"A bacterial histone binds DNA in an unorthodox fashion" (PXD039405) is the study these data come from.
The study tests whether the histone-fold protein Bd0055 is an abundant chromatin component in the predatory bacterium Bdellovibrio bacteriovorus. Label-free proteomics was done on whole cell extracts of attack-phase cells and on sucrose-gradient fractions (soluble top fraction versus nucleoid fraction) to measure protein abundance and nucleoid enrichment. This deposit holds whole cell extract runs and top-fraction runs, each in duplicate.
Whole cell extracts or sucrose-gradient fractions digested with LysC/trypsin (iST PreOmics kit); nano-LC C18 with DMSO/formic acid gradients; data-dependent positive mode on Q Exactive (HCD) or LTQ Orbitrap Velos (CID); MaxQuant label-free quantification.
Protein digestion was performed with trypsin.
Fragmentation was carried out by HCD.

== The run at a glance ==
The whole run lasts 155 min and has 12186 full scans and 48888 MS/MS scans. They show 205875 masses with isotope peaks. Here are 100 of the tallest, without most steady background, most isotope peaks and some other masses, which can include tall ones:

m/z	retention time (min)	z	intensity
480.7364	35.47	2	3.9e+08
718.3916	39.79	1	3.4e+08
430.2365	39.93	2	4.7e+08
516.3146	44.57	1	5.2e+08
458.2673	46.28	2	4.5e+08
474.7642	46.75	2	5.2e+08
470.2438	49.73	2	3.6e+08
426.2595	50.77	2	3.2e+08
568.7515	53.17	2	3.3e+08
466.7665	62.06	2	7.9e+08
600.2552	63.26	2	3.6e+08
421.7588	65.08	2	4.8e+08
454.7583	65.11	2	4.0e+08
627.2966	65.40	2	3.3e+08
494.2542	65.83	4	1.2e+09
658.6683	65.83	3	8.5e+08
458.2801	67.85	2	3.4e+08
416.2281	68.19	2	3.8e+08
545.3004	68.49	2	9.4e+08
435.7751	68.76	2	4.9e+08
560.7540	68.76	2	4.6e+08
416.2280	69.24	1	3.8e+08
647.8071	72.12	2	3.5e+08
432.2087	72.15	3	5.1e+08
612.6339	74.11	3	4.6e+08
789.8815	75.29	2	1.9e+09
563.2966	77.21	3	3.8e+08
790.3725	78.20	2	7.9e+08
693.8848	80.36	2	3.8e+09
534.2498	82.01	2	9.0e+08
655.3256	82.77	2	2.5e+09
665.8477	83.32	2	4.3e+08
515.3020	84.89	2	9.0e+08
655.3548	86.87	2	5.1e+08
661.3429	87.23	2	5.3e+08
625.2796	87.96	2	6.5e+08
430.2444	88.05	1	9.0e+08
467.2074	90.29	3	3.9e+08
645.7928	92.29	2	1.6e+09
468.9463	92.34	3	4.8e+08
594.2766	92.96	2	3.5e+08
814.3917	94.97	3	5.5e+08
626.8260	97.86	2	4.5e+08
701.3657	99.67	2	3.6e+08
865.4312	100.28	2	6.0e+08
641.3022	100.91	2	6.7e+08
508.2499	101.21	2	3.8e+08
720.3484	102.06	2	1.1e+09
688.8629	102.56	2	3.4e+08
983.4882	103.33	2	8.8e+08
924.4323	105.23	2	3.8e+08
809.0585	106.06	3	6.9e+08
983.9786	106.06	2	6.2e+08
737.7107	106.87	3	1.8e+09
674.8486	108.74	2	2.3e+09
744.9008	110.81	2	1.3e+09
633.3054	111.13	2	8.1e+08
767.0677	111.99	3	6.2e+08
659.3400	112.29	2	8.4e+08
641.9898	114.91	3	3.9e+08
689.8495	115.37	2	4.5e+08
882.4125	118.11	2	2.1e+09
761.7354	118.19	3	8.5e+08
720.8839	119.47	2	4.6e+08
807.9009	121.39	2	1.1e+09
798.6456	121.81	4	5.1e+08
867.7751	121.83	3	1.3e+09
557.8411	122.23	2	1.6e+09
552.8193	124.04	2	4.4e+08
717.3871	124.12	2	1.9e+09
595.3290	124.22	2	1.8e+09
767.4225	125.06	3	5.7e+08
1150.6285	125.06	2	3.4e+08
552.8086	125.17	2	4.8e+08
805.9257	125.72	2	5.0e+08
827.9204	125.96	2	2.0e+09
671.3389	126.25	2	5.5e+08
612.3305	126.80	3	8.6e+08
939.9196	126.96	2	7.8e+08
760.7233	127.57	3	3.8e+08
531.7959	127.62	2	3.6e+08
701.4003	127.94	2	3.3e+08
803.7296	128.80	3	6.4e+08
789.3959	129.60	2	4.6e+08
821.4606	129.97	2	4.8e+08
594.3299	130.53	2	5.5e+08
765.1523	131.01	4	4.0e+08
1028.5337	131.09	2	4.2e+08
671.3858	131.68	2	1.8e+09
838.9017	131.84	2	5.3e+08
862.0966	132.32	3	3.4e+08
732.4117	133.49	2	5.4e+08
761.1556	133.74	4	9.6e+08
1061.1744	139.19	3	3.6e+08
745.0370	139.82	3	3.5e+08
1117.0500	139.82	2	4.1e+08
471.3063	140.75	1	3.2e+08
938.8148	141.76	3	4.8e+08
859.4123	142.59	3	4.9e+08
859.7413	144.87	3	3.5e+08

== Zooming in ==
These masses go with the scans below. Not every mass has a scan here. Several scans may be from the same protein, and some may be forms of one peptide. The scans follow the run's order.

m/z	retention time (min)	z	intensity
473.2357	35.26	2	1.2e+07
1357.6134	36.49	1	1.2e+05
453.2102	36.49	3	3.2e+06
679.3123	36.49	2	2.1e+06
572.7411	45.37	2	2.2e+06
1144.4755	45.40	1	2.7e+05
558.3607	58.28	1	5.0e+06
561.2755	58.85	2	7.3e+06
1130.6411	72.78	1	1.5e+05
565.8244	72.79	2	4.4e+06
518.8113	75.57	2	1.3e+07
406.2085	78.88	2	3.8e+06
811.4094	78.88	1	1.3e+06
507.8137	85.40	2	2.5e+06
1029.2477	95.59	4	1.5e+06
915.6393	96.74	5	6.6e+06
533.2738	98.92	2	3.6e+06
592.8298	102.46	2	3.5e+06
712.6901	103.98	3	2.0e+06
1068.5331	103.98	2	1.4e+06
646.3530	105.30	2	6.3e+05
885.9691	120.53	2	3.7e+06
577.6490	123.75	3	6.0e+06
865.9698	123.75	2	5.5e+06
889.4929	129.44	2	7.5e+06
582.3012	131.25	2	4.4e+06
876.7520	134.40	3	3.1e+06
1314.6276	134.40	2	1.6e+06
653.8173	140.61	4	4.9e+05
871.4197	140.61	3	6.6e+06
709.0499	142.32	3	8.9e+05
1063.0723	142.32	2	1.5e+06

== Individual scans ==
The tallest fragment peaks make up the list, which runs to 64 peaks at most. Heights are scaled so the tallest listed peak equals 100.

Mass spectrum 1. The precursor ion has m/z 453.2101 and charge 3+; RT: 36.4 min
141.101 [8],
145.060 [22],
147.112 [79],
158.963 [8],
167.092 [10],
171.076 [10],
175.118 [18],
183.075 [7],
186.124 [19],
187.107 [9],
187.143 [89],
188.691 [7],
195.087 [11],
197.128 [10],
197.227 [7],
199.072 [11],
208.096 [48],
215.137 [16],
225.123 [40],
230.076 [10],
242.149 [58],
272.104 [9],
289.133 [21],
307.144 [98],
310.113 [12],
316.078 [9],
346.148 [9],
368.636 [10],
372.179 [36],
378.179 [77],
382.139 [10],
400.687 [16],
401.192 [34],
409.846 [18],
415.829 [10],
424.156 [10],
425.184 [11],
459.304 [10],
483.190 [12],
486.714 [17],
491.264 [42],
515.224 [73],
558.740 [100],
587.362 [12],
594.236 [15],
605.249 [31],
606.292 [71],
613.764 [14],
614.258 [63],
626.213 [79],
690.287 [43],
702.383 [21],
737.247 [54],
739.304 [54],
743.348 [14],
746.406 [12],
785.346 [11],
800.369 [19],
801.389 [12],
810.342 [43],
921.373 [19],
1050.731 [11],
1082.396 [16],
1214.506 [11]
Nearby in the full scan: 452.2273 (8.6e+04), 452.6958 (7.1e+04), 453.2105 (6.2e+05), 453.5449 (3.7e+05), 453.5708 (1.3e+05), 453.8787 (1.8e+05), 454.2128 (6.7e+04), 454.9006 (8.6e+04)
Fragment ions:
145.06 internal-SG
147.11 y1
167.09 internal-GH-CO
195.09 internal-GH
225.12 b2-NH3
230.08 internal-GGD
242.15 b2
289.13 y2-H2O
307.14 y2
310.11 internal-DGH
372.18 y6 2+
378.18 y3
400.69 y7 2+
425.18 b9-H2O 2+
486.71 y9 2+
491.26 y4
515.22 y10 2+
558.74 y11 2+
606.29 y5
613.76 y12-H2O 2+
614.26 y12-NH3 2+
743.35 y6
800.37 y7
Candidate: LQSGGDGHDIAC(+57.02)K (confidence 0.99)
From: Alkylphosphonate utilization operon protein (phnA, Q6MJW4)

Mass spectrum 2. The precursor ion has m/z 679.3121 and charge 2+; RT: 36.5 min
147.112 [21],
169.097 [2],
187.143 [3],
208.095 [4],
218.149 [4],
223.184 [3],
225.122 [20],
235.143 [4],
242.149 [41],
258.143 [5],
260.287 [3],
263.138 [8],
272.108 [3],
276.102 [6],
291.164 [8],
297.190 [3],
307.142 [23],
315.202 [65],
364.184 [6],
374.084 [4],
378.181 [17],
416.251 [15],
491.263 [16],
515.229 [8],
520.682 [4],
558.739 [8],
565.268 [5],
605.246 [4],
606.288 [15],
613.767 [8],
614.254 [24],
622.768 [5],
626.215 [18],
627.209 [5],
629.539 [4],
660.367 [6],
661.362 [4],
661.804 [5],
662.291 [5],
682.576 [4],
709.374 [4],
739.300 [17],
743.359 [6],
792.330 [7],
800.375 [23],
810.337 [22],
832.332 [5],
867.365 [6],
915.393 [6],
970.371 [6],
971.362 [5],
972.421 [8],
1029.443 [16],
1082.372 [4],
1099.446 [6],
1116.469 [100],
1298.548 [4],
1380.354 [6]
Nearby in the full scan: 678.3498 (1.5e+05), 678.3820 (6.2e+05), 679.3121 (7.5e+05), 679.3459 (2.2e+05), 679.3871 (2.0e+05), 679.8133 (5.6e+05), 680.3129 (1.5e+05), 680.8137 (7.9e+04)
The same neutral mass as scan 1, at another charge and at about the same time. Shared peaks include scan 1's y2, y3, y4, y5, y6, y7, y10 2+ and y11 2+.
Fragment ions:
147.11 y1
225.12 b2-NH3
242.15 b2
307.14 y2
378.18 y3
491.26 y4
515.23 y10 2+
558.74 y11 2+
606.29 y5
613.77 y12-H2O 2+
614.25 y12-NH3 2+
622.77 y12 2+
743.36 y6
800.38 y7
867.37 b9
915.39 y8
972.42 y9
1029.44 y10
1099.45 y11-NH3
1116.47 y11
Candidate: LQSGGDGHDIAC(+57.02)K (confidence 0.99)
From: Alkylphosphonate utilization operon protein (phnA, Q6MJW4)

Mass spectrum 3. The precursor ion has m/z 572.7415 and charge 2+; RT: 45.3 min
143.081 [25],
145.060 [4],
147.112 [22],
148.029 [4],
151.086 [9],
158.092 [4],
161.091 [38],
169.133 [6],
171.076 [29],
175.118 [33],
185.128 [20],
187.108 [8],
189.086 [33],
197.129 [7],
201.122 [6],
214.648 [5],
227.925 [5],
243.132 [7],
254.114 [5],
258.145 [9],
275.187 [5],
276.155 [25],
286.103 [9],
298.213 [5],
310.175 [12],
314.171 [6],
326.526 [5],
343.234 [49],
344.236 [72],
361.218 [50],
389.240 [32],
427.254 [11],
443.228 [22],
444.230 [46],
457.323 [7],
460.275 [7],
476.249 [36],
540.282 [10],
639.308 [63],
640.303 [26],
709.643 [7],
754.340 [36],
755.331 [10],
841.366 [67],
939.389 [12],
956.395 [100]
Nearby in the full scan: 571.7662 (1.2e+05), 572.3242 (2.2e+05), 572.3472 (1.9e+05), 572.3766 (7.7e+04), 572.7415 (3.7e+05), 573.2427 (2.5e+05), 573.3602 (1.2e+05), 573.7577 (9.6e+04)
Fragment ions:
158.09 y1-NH3
161.09 a2
171.08 b2-H2O
175.12 y1
187.11 internal-SV
189.09 b2
286.10 b3-H2O
361.22 y3
476.25 y4
639.31 y5
754.34 y6
841.37 y7
956.40 y8
Candidate: STDSDYDSVR (confidence 0.99)
From: Phosphonates-binding protein (phnD, Q6MIP6)

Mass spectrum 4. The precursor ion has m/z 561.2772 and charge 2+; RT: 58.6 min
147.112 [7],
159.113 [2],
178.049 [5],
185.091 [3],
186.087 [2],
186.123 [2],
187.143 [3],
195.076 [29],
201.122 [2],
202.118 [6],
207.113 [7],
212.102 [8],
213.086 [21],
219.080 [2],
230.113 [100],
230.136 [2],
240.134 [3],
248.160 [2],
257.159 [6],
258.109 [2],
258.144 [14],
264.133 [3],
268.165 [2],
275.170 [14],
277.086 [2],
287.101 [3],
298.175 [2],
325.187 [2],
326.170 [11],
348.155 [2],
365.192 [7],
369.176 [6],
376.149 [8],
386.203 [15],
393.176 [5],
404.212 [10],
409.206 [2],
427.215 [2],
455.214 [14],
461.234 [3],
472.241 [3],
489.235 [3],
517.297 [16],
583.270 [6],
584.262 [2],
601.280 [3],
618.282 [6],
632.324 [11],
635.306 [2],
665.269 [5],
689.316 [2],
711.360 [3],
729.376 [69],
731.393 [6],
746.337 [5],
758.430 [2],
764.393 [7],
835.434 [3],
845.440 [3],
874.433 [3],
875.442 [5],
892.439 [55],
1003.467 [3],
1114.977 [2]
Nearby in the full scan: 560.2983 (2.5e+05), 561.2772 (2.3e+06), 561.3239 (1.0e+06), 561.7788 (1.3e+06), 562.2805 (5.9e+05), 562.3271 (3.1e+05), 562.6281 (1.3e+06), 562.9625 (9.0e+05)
Fragment ions:
147.11 y1
202.12 a2
212.10 b2-H2O
213.09 b2-NH3
230.11 b2
257.16 y2-H2O
258.11 internal-EQ
258.14 y2-NH3
275.17 y2
326.17 internal-PDI
365.19 y6 2+
376.15 b3-NH3
386.20 y3-H2O
393.18 b3
404.21 y3
455.21 internal-PDIE
489.24 internal-YPDI
517.30 y4
583.27 internal-PDIEQ
632.32 y5
711.36 y6-H2O
729.38 y6
874.43 y7-H2O
892.44 y7
1003.47 y8-NH3
Candidate: TQYPDIEQK (confidence 0.99)
From: Phosphonates-binding protein (phnD, Q6MIP6)

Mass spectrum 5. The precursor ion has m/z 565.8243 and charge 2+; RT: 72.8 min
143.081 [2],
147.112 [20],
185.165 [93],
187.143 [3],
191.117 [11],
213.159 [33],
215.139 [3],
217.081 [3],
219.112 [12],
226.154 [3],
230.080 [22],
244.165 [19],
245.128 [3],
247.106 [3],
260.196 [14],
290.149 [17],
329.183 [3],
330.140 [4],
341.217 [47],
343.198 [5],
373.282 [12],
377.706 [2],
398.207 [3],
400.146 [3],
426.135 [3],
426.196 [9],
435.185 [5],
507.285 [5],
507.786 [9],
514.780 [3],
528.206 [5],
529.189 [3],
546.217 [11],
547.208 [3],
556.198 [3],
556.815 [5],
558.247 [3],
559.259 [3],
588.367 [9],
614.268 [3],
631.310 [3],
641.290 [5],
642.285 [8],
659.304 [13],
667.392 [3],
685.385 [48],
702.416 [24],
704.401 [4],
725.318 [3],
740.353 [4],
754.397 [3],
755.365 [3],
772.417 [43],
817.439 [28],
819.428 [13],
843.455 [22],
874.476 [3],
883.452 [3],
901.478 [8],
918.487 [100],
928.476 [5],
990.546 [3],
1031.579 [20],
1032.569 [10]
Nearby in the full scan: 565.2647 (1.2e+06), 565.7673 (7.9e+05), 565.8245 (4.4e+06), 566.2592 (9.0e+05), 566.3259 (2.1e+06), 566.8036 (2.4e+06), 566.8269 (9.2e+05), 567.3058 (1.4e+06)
Fragment ions:
147.11 y1
185.17 a2
187.14 internal-LT-CO
213.16 b2
215.14 internal-LT
217.08 internal-TD
260.20 y2
329.18 internal-SQI
330.14 internal-NSQ
343.20 y6-NH3 2+
373.28 y3
507.29 y9-H2O 2+
556.82 prec-H2O 2+
588.37 y5
685.39 y6-NH3
702.42 y6
740.35 b7-H2O
817.44 y7
918.49 y8
1031.58 y9
Candidate: VLTDNSQILK (confidence 0.99)
From: Phosphonates-binding protein (phnD, Q6MIP6)
Further peaks fit a co-eluting peptide: YM(+15.99)DYSLPPK (2+, m/z 565.26): y2 244.17, y3 341.22, b3 426.14, y6 704.40, y7 819.43

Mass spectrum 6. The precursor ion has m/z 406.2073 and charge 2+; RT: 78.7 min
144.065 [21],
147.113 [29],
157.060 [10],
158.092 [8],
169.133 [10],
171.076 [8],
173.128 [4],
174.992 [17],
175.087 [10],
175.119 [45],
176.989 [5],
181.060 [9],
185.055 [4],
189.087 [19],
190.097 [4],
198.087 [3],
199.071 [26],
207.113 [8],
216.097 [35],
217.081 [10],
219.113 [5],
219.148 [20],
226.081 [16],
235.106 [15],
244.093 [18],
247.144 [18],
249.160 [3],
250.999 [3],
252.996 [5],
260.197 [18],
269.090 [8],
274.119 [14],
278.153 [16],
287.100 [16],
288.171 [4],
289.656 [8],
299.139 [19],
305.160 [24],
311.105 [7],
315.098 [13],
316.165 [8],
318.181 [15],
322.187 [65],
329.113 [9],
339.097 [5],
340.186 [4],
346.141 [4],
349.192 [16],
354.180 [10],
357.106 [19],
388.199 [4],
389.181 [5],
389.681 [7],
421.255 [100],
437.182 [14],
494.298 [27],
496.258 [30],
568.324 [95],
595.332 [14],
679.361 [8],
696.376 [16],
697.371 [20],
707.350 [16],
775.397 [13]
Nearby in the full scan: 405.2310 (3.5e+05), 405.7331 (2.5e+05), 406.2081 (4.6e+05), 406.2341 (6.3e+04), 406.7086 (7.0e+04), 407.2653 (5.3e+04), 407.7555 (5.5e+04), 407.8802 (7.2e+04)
Fragment ions:
147.11 y1
189.09 a2
199.07 b2-H2O
217.08 b2
278.15 y2
289.66 y5-NH3 2+
349.19 y3
496.26 y4
595.33 y5
696.38 y6
Candidate: DTVFAMK (confidence 0.90)
From: Phosphonates-binding protein (phnD, Q6MIP6)

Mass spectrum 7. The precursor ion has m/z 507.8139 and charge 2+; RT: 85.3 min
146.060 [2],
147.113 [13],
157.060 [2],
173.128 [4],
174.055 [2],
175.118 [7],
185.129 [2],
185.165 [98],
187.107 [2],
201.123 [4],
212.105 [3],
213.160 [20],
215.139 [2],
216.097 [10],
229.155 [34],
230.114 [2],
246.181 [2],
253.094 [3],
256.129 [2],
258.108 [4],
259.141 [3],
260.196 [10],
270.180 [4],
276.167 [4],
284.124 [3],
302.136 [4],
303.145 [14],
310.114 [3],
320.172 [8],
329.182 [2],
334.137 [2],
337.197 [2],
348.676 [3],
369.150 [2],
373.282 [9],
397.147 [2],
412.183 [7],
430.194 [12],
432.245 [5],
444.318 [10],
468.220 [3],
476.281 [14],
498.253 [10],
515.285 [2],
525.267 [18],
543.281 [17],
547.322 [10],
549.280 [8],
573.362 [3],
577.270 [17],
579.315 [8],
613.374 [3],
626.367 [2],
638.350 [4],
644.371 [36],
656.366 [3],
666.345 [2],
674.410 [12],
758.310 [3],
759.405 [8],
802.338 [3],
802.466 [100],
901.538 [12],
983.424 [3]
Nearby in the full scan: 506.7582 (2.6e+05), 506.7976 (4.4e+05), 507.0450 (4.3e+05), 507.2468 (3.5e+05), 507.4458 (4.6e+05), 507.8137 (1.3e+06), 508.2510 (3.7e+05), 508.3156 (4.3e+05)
Fragment ions:
147.11 y1
185.13 internal-AL
185.17 a2
212.11 internal-GAT-H2O
213.16 b2
230.11 internal-GAT
260.20 y2
270.18 b3
284.12 internal-ATE-H2O
302.14 internal-ATE
329.18 internal-VGAT
373.28 y3
444.32 y4
573.36 y5
674.41 y6
802.47 y8
901.54 y9
Candidate: LVGATEALLK (confidence 0.99)
From: Putative Purine nucleoside phosphorylase (Bd0140, Q6MRE7)

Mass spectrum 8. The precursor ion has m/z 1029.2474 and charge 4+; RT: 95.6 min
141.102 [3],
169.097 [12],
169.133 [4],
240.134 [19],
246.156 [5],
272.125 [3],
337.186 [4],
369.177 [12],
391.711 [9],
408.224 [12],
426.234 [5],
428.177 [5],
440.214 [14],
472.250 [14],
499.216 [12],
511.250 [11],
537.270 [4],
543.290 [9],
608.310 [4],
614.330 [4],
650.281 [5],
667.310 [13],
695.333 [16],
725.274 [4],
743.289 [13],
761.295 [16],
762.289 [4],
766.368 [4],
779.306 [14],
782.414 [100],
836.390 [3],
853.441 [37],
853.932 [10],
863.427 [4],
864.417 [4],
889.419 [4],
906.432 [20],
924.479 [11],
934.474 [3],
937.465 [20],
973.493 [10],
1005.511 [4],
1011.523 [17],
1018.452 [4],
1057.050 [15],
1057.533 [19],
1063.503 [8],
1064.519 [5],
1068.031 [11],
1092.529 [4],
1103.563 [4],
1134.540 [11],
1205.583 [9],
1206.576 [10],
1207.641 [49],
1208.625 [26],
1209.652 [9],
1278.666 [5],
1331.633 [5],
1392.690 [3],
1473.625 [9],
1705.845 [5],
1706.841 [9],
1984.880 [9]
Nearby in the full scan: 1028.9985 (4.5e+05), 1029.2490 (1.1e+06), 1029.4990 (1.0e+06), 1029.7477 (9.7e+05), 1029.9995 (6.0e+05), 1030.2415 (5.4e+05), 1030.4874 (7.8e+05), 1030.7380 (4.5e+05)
Fragment ions: -
Candidate: not identified

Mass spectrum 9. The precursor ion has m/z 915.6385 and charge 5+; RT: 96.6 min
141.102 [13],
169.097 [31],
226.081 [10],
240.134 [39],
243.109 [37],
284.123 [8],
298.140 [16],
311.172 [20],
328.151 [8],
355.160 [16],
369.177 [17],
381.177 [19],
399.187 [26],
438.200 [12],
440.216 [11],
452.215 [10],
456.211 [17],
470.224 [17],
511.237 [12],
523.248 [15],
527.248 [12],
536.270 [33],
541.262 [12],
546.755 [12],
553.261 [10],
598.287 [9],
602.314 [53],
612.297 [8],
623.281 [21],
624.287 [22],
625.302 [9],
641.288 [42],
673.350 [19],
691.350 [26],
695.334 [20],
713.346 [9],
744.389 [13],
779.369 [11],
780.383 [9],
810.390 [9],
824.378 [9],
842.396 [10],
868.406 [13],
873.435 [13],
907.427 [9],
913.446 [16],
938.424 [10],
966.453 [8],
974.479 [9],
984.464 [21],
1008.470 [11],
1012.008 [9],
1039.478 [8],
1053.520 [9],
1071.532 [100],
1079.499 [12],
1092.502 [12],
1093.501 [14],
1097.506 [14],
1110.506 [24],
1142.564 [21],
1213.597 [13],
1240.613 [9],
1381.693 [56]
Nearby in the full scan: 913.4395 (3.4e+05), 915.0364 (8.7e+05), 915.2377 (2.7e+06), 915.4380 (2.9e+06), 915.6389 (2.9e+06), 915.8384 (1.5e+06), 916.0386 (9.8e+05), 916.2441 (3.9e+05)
Fragment ions: -
Candidate: no reliable match

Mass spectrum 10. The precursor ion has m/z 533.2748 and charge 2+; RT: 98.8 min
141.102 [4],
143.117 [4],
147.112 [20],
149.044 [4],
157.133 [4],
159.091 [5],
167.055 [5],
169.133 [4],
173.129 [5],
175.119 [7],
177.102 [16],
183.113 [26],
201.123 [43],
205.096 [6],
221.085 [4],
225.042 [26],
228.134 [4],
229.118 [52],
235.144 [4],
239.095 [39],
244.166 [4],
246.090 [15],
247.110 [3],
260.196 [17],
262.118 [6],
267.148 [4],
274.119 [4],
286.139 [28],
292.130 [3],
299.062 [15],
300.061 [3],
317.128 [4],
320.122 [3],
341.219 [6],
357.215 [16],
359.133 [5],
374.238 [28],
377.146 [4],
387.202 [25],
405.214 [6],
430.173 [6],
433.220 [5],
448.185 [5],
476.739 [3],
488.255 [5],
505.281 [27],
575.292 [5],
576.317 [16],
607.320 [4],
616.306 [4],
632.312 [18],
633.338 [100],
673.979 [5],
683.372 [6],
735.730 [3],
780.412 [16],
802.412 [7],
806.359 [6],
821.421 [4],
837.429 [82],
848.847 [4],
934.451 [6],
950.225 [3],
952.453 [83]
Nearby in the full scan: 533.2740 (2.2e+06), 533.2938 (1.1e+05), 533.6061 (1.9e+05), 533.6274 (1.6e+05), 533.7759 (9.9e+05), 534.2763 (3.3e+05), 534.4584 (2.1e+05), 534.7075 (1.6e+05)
Fragment ions:
147.11 y1
177.10 internal-GF-CO
201.12 a2
205.10 internal-GF
228.13 internal-NL
229.12 b2
246.09 internal-MN
260.20 y2
262.12 internal-GFG
286.14 b3
317.13 internal-AMN
320.12 internal-DGF
357.22 y3-NH3
374.24 y3
377.15 internal-DGFG
488.26 y4-NH3
505.28 y4
576.32 y5
616.31 y6-NH3
633.34 y6
780.41 y7
837.43 y8
934.45 y9-H2O
952.45 y9
Candidate: IDGFGAMNLK (confidence 0.99)
From: Alkylphosphonate utilization operon protein (phnA, Q6MJW4)
Further peaks fit a co-eluting peptide: QIQIEAIAVGNGTAGR (3+, m/z 533.29): y1 175.12, y6 575.29, y7 632.31, b6 683.37, y9 802.41

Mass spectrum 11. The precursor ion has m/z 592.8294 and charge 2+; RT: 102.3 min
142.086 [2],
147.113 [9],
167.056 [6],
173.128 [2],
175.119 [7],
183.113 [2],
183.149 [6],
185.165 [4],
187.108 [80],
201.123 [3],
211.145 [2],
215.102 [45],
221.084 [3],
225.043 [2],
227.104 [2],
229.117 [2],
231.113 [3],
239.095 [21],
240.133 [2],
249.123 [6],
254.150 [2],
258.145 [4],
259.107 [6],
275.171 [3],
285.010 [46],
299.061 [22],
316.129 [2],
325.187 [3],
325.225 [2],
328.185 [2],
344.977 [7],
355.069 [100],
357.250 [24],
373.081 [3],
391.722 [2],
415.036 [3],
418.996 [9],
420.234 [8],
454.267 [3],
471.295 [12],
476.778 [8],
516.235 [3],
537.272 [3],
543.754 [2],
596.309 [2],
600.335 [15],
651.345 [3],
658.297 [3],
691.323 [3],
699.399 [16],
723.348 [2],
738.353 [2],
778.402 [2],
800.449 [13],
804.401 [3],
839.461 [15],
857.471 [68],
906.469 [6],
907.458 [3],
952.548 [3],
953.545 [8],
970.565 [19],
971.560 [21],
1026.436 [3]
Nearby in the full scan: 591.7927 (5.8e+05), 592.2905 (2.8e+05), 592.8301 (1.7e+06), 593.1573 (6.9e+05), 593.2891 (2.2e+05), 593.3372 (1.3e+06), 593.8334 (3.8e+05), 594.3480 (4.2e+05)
Fragment ions:
147.11 y1
173.13 internal-TV-CO
183.11 internal-TV-H2O
183.15 internal-PI-CO
187.11 a2
201.12 internal-TV
211.15 internal-PI
215.10 b2
229.12 internal-VE
240.13 internal-GTV-H2O
258.15 internal-GTV
325.19 internal-NPI
328.19 b3
357.25 y3
391.72 y7-H2O 2+
420.23 y8-H2O 2+
454.27 y4-NH3
471.30 y4
476.78 y9-H2O 2+
600.34 y5
699.40 y6
800.45 y7
839.46 y8-H2O
857.47 y8
907.46 b9-H2O
952.55 y9-H2O
970.57 y9
971.56 y9 iso1
Candidate: DVLGTVENPIK (confidence 0.99)
From: Phosphonates-binding protein (phnD, Q6MIP6)

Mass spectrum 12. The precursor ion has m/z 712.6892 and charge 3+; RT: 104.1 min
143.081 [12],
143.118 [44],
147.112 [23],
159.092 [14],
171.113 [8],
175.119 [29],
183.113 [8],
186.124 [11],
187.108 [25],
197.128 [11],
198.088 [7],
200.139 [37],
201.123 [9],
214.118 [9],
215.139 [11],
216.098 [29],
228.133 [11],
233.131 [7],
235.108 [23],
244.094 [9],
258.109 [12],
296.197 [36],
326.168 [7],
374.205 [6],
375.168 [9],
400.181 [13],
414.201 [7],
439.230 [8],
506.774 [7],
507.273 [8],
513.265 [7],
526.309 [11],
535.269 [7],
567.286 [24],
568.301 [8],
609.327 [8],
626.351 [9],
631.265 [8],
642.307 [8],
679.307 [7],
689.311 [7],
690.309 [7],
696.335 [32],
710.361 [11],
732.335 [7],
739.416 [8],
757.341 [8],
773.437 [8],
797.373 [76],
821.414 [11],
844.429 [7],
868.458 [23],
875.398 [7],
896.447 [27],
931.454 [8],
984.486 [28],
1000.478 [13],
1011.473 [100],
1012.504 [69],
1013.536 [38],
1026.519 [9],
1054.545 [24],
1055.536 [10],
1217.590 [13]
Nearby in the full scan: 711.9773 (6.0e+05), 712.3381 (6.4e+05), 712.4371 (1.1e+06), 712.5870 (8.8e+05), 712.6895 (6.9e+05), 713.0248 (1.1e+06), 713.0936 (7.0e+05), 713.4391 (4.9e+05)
Fragment ions:
143.12 a2
171.11 b2
175.12 y1
400.18 internal-GDQV
414.20 b4
439.23 y3
513.27 b5
567.29 y4
609.33 b6-NH3
626.35 b6
679.31 y5-NH3
696.34 y5
797.37 y6
896.45 y7
1011.47 y8
1026.52 b10
Candidate: IGDQVLTNQGVDVTEQYTR (confidence 0.99)
From: Putative Purine nucleoside phosphorylase (Bd0140, Q6MRE7)

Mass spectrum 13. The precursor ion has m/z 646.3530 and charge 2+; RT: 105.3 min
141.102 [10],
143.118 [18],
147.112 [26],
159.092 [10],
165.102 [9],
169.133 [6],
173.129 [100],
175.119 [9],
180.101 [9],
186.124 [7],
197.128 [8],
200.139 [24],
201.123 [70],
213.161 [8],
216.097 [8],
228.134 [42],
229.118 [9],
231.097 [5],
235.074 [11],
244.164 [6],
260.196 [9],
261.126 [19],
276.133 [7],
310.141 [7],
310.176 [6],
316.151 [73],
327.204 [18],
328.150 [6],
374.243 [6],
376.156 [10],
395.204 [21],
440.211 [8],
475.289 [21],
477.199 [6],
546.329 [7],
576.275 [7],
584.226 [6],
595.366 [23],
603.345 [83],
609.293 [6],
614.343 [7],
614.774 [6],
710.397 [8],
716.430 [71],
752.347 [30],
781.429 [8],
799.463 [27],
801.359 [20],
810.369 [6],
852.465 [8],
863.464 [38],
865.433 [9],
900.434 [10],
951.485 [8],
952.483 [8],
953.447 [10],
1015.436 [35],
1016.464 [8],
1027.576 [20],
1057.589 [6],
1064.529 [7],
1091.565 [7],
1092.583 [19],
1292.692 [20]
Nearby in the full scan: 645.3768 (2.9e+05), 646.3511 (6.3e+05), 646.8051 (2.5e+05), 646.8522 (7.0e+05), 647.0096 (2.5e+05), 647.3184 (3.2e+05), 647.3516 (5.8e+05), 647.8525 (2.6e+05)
Fragment ions:
147.11 y1
173.13 a2
200.14 internal-NL-CO
201.12 b2
216.10 internal-TN
228.13 internal-NL
229.12 internal-LD
260.20 y2
261.13 internal-LM(+15.99)
316.15 b3
374.24 y3
376.16 internal-DLM(+15.99)
475.29 y4
546.33 y5
576.28 b5
603.35 y6
716.43 y7
799.46 y8-CH4SO
863.46 y8
900.43 b9-H2O
1027.58 y10-CH4SO
1091.57 y10
Candidate: SLDLM(+15.99)LGATNLK (confidence 0.99)
From: Phosphonates-binding protein (phnD, Q6MIP6)

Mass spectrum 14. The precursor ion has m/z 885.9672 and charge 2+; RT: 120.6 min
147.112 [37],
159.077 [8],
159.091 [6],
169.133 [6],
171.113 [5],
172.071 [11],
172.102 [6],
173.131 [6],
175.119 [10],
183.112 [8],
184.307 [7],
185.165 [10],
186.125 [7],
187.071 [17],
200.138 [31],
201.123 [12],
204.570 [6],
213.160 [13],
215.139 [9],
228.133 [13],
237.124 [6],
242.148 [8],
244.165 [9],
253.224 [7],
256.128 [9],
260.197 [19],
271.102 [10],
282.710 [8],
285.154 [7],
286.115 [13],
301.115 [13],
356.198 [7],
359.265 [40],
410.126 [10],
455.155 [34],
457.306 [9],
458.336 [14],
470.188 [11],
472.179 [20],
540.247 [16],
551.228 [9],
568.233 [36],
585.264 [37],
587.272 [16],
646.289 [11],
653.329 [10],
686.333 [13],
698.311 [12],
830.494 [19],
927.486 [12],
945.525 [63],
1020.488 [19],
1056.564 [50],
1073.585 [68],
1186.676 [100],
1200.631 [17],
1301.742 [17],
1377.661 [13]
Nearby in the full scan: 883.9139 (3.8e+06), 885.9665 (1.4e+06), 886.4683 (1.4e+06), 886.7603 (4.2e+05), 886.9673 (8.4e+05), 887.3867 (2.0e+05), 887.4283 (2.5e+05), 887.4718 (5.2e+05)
Fragment ions:
147.11 y1
159.08 a2
172.07 internal-NG
183.11 internal-TV-H2O
185.17 internal-VI-CO
187.07 b2
200.14 internal-NI-CO
201.12 internal-TV
213.16 internal-VI
228.13 internal-NI
242.15 internal-LQ
260.20 y2
285.15 internal-GNI
286.12 internal-NGN
301.12 b3
359.27 y3
455.16 b5-NH3
458.34 y4
472.18 b5
568.23 b6-NH3
585.26 b6
830.49 y8
945.53 y9
1056.56 y10-NH3
1073.59 y10
1186.68 y11
Candidate: DANGNILQDGDTVVVIK (confidence 0.99)
From: Alkylphosphonate utilization operon protein (phnA, Q6MJW4)

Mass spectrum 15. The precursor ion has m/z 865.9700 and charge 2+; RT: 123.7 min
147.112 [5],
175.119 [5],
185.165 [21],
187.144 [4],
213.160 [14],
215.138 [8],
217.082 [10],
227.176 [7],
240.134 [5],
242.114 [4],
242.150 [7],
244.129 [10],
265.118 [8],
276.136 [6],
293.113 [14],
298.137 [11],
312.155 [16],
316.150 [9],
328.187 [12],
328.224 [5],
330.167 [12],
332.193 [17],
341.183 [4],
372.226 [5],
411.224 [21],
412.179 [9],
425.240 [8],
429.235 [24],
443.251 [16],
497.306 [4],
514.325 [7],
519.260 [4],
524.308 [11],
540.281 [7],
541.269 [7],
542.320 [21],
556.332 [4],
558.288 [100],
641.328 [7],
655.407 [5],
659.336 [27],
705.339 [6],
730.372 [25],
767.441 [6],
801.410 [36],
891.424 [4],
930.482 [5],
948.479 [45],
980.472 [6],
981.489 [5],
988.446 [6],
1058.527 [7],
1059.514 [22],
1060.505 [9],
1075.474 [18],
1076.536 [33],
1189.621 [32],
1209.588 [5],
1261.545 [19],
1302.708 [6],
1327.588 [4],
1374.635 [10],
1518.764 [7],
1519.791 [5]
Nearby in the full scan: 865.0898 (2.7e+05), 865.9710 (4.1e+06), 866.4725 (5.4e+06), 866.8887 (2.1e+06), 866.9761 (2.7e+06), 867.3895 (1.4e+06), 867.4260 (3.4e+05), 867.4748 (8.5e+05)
Fragment ions:
147.11 y1
185.17 a2
187.14 internal-TL-CO
213.16 b2
215.14 internal-TL
217.08 internal-DT
227.18 internal-LL
242.15 internal-LQ
244.13 internal-AAT
276.14 internal-QF
298.14 internal-VDT-H2O
312.16 internal-DTL-H2O
316.15 internal-VDT
328.19 b3
328.22 internal-TLL
330.17 internal-DTL
332.19 y3
341.18 internal-AATP
411.22 b4-H2O
412.18 internal-PEGQ
429.24 b4
443.25 internal-DTLL
514.33 a5
524.31 b5-H2O
540.28 y5-H2O
542.32 b5
558.29 y5
641.33 y6-H2O
655.41 b6
659.34 y6
730.37 y7
801.41 y8
948.48 y9
1058.53 y10-H2O
1059.51 y10-NH3
1076.54 y10
1189.62 y11
1302.71 y12
Candidate: IVDTLLQFAATPEGQK (confidence 0.99)
From: Phosphonates-binding protein (phnD, Q6MIP6)

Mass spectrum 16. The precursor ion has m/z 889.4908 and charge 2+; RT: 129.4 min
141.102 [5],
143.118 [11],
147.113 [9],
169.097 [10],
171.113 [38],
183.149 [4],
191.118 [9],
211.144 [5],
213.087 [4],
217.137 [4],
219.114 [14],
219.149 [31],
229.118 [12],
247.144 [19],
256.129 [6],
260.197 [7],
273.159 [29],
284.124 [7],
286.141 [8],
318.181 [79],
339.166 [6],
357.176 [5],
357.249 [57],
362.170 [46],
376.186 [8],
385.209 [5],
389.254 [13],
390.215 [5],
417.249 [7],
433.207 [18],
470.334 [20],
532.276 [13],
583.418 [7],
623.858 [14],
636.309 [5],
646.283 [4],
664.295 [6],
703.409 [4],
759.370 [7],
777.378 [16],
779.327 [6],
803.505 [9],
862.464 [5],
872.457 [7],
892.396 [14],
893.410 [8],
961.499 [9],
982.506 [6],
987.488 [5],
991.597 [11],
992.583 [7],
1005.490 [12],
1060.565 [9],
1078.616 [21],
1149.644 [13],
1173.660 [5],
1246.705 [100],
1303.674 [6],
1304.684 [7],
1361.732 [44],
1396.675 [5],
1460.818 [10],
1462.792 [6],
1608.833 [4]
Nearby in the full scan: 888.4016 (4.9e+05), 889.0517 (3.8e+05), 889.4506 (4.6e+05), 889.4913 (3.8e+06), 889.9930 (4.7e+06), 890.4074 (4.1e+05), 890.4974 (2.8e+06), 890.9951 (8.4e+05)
Fragment ions:
141.10 internal-PA-CO
143.12 a2
147.11 y1
169.10 internal-PA
171.11 b2
183.15 internal-LP-CO
191.12 internal-AF-CO
211.14 internal-LP
213.09 internal-DP
219.11 internal-AF
219.15 internal-FV-CO
247.14 internal-FV
256.13 internal-PAS
260.20 y2
284.12 internal-DPA
318.18 b3
357.18 internal-PAST
357.25 y3
362.17 internal-FVD
389.25 a4
417.25 b4
433.21 internal-AFVD
470.33 y4
532.28 b5
583.42 y5
623.86 y12 2+
803.51 y7
1078.62 y10
1149.64 y11
1246.71 y12
1361.73 y13
Candidate: VAFVDPASTSGYLLPLK (confidence 0.99)
From: Phosphonates-binding protein (phnD, Q6MIP6)

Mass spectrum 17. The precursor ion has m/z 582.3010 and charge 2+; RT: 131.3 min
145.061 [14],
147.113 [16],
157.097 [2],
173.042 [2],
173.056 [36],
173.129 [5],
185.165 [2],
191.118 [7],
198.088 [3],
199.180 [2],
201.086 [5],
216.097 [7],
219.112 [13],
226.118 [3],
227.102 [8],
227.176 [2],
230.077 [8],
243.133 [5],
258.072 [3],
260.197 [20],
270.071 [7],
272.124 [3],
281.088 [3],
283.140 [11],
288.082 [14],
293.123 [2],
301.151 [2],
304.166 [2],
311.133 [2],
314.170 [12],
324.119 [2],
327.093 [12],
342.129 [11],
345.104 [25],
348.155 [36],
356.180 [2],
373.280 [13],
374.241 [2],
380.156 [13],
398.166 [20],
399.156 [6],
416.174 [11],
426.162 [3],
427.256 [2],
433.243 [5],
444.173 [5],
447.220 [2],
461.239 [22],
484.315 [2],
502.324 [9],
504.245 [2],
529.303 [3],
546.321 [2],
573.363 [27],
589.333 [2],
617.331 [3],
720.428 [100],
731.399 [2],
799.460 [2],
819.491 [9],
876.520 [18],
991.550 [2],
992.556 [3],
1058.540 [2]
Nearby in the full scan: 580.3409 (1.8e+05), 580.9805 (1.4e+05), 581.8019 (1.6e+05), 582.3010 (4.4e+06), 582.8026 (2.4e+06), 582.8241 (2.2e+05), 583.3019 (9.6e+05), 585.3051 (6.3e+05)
Fragment ions:
145.06 a2
147.11 y1
157.10 internal-GV
173.06 b2
191.12 internal-FA-CO
199.18 internal-LL-CO
201.09 internal-AE
219.11 internal-FA
227.18 internal-LL
230.08 internal-GDG
243.13 internal-EL
260.20 y2
270.07 b3-H2O
272.12 internal-DGV
288.08 b3
304.17 internal-GVF
314.17 internal-AEL
327.09 b4-H2O
345.10 b4
348.16 internal-FAE
373.28 y3
426.16 b5-H2O
427.26 internal-AELL
444.17 b5
461.24 internal-FAEL
484.32 y4-H2O
502.32 y4
573.36 y5
720.43 y6
819.49 y7
876.52 y8
991.55 y9
Candidate: DGDGVFAELLK (confidence 0.99)
From: Putative Purine nucleoside phosphorylase (Bd0140, Q6MRE7)

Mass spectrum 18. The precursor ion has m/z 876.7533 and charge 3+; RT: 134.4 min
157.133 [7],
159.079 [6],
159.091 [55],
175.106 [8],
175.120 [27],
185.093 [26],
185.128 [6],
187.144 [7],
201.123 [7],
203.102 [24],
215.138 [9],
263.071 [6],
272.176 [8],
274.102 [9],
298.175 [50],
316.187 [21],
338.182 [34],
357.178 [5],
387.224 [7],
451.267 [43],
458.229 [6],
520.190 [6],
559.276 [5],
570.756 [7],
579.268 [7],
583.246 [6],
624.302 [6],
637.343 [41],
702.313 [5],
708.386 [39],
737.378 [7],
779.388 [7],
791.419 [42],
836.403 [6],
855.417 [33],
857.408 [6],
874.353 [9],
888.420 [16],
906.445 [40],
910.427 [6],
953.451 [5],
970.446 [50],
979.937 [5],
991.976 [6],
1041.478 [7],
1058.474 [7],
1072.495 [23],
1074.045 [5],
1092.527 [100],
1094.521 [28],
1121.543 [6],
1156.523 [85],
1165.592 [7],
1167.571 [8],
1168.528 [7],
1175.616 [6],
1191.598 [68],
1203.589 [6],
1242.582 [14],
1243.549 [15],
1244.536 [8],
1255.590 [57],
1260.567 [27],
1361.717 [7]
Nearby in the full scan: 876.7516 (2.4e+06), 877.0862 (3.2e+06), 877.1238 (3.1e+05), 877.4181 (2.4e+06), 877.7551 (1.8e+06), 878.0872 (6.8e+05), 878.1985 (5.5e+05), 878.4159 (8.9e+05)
Fragment ions:
157.13 internal-LA-CO
159.09 imm. W
175.11 a2
175.12 y1
185.09 b2-H2O
185.13 internal-LA
187.14 internal-TL-CO
203.10 b2
215.14 internal-TL
263.07 internal-DM(+15.99)
274.10 internal-GDT
298.18 b3-H2O
316.19 b3
338.18 y2
357.18 internal-LAGD
387.22 b4
451.27 y3
559.28 b6
637.34 y4
708.39 y5
791.42 y6-CH4SO
855.42 y6
906.45 y7-CH4SO
970.45 y7
1092.53 y8-CH4SO
1156.52 y8
1191.60 y9-CH4SO
1243.55 b13-NH3
1255.59 y9
1260.57 b13
Candidate: TTLAGDTLDNSNGIVWDM(+15.99)AWLYR (confidence 0.99)
From: MltA-interacting protein (mipA, P0A908, Escherichia coli)

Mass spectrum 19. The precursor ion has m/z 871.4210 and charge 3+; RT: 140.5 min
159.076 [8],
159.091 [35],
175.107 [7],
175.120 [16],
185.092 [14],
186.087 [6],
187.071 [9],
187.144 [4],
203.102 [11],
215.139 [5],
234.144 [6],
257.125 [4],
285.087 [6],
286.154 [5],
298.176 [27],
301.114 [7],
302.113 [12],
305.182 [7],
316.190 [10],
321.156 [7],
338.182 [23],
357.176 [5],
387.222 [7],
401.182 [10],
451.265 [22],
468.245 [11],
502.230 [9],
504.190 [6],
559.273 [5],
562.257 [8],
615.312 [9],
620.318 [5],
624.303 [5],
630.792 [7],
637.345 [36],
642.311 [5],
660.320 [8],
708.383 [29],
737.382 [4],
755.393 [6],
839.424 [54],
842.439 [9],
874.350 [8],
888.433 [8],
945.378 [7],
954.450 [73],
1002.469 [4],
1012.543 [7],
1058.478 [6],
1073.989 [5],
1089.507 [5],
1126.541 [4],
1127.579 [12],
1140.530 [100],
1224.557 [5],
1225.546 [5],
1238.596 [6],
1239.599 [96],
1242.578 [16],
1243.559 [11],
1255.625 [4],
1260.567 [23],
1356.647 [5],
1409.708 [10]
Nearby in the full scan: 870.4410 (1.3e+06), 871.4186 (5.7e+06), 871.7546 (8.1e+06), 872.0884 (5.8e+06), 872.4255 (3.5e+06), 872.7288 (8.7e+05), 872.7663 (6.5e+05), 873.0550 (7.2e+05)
Relative to scan 18, this peptide measures about 16.00 Da lighter. Recurring here: scan 18's b4, b6, b13, y1, y2, y3, y4 and y5. Moved by the same mass: scan 18's y6 to 839.42, y7 to 954.45, y8 to 1140.53, y9 to 1239.60.
Fragment ions:
159.09 imm. W
175.11 a2
175.12 y1
185.09 b2-H2O
187.14 internal-TL-CO
203.10 b2
215.14 internal-TL
286.15 internal-VW
298.18 b3-H2O
302.11 internal-WD
316.19 b3
321.16 y2-NH3
338.18 y2
357.18 internal-LAGD
387.22 b4
401.18 internal-VWD
451.27 y3
504.19 internal-WDMA
559.27 b6
562.26 y8-NH3 2+
620.32 y4-NH3
637.35 y4
642.31 b7-H2O
660.32 b7
708.38 y5
755.39 b8-H2O
839.42 y6
888.43 b9
954.45 y7
1002.47 b10
1089.51 b11
1140.53 y8
1239.60 y9
1243.56 b13-NH3
1260.57 b13
1409.71 y11
Candidate: TTLAGDTLDNSNGIVWDMAWLYR (confidence 0.99)
From: MltA-interacting protein (mipA, P0A908, Escherichia coli)

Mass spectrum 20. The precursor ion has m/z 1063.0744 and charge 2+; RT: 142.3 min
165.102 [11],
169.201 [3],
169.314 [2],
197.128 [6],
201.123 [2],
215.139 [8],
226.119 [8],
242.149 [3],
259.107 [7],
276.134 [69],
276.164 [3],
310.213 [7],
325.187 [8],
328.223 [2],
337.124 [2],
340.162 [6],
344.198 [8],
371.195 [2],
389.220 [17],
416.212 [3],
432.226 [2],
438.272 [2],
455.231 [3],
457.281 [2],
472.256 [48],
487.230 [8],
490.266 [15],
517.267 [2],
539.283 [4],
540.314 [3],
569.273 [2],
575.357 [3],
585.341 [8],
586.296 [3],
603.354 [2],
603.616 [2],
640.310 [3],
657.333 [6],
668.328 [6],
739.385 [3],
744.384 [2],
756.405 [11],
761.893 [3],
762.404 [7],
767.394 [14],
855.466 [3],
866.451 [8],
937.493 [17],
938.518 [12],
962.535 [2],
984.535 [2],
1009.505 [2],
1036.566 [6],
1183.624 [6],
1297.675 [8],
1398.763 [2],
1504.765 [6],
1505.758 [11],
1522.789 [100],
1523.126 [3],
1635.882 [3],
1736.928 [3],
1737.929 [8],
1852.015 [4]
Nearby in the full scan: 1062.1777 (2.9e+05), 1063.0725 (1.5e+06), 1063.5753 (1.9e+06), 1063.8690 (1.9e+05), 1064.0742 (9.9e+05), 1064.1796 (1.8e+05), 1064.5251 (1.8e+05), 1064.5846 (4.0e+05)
Fragment ions:
197.13 internal-IT-H2O
215.14 internal-IT
226.12 internal-PQ
242.15 internal-QI
259.11 b2-NH3
276.13 b2
310.21 internal-ITI-H2O
328.22 internal-ITI
340.16 internal-PQN
389.22 b3
432.23 internal-NFVA
472.26 b4-H2O
487.23 internal-PQNF
490.27 b4
539.28 y5
575.36 a5
585.34 b5-H2O
586.30 internal-PQNFV
603.35 b5
657.33 internal-PQNFVA
668.33 y6
761.89 y14 2+
767.39 y7
866.45 y8
937.49 y9
1036.57 y10
1183.62 y11
1297.68 y12
1504.77 y14-H2O
1505.76 y14-NH3
1522.79 y14
1635.88 y15
1736.93 y16
Candidate: FQITIPQNFVAVVESFGTK (confidence 0.99)
From: Phosphonates-binding protein (phnD, Q6MIP6)

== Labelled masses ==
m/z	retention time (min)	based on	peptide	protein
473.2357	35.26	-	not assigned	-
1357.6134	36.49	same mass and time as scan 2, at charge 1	LQSGGDGHDIAC(+57.02)K	phnA
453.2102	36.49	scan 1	LQSGGDGHDIAC(+57.02)K	phnA
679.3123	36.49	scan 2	LQSGGDGHDIAC(+57.02)K	phnA
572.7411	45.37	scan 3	STDSDYDSVR	phnD
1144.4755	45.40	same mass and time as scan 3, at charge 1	STDSDYDSVR	phnD
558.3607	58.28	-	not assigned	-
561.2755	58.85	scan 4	TQYPDIEQK	phnD
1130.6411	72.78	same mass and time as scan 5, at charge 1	VLTDNSQILK	phnD
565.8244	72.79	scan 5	VLTDNSQILK	phnD
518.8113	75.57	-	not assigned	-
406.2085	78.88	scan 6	DTVFAMK	phnD
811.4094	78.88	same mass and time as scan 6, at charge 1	DTVFAMK	phnD
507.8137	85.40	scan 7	LVGATEALLK	Putative Purine nucleoside phosphorylase (Q6MRE7)
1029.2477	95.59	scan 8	not assigned	-
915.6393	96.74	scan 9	not assigned	-
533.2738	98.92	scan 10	IDGFGAMNLK	phnA
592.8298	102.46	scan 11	DVLGTVENPIK	phnD
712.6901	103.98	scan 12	IGDQVLTNQGVDVTEQYTR	Putative Purine nucleoside phosphorylase (Q6MRE7)
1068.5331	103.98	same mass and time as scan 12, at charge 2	IGDQVLTNQGVDVTEQYTR	Putative Purine nucleoside phosphorylase (Q6MRE7)
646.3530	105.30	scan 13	SLDLM(+15.99)LGATNLK	phnD
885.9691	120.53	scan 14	DANGNILQDGDTVVVIK	phnA
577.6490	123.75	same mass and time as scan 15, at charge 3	IVDTLLQFAATPEGQK	phnD
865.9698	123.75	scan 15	IVDTLLQFAATPEGQK	phnD
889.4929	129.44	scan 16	VAFVDPASTSGYLLPLK	phnD
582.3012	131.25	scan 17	DGDGVFAELLK	Putative Purine nucleoside phosphorylase (Q6MRE7)
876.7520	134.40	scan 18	TTLAGDTLDNSNGIVWDM(+15.99)AWLYR	mipA
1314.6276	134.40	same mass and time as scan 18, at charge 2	TTLAGDTLDNSNGIVWDM(+15.99)AWLYR	mipA
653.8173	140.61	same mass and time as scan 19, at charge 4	TTLAGDTLDNSNGIVWDMAWLYR	mipA
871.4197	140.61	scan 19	TTLAGDTLDNSNGIVWDMAWLYR	mipA
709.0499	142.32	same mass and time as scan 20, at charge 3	FQITIPQNFVAVVESFGTK	phnD
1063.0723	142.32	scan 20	FQITIPQNFVAVVESFGTK	phnD

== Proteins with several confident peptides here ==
- Scans 1, 2, 10 and 14: 3 peptides of Alkylphosphonate utilization operon protein (phnA, Q6MJW4). These scans cover residues 51-67 and 89-111 of its 118 residues.
- Scans 3, 4, 5, 6, 11, 13, 15, 16 and 20: 9 peptides of Phosphonates-binding protein (phnD, Q6MIP6). These scans cover residues 24-34, 45-54, 65-83, 141-157, 168-174, 211-219, 248-275 and 277-286 of its 297 residues.
- Scans 7, 12 and 17: 3 peptides of Putative Purine nucleoside phosphorylase (Bd0140, Q6MRE7). These scans cover residues 55-73, 84-93 and 115-125 of its 135 residues.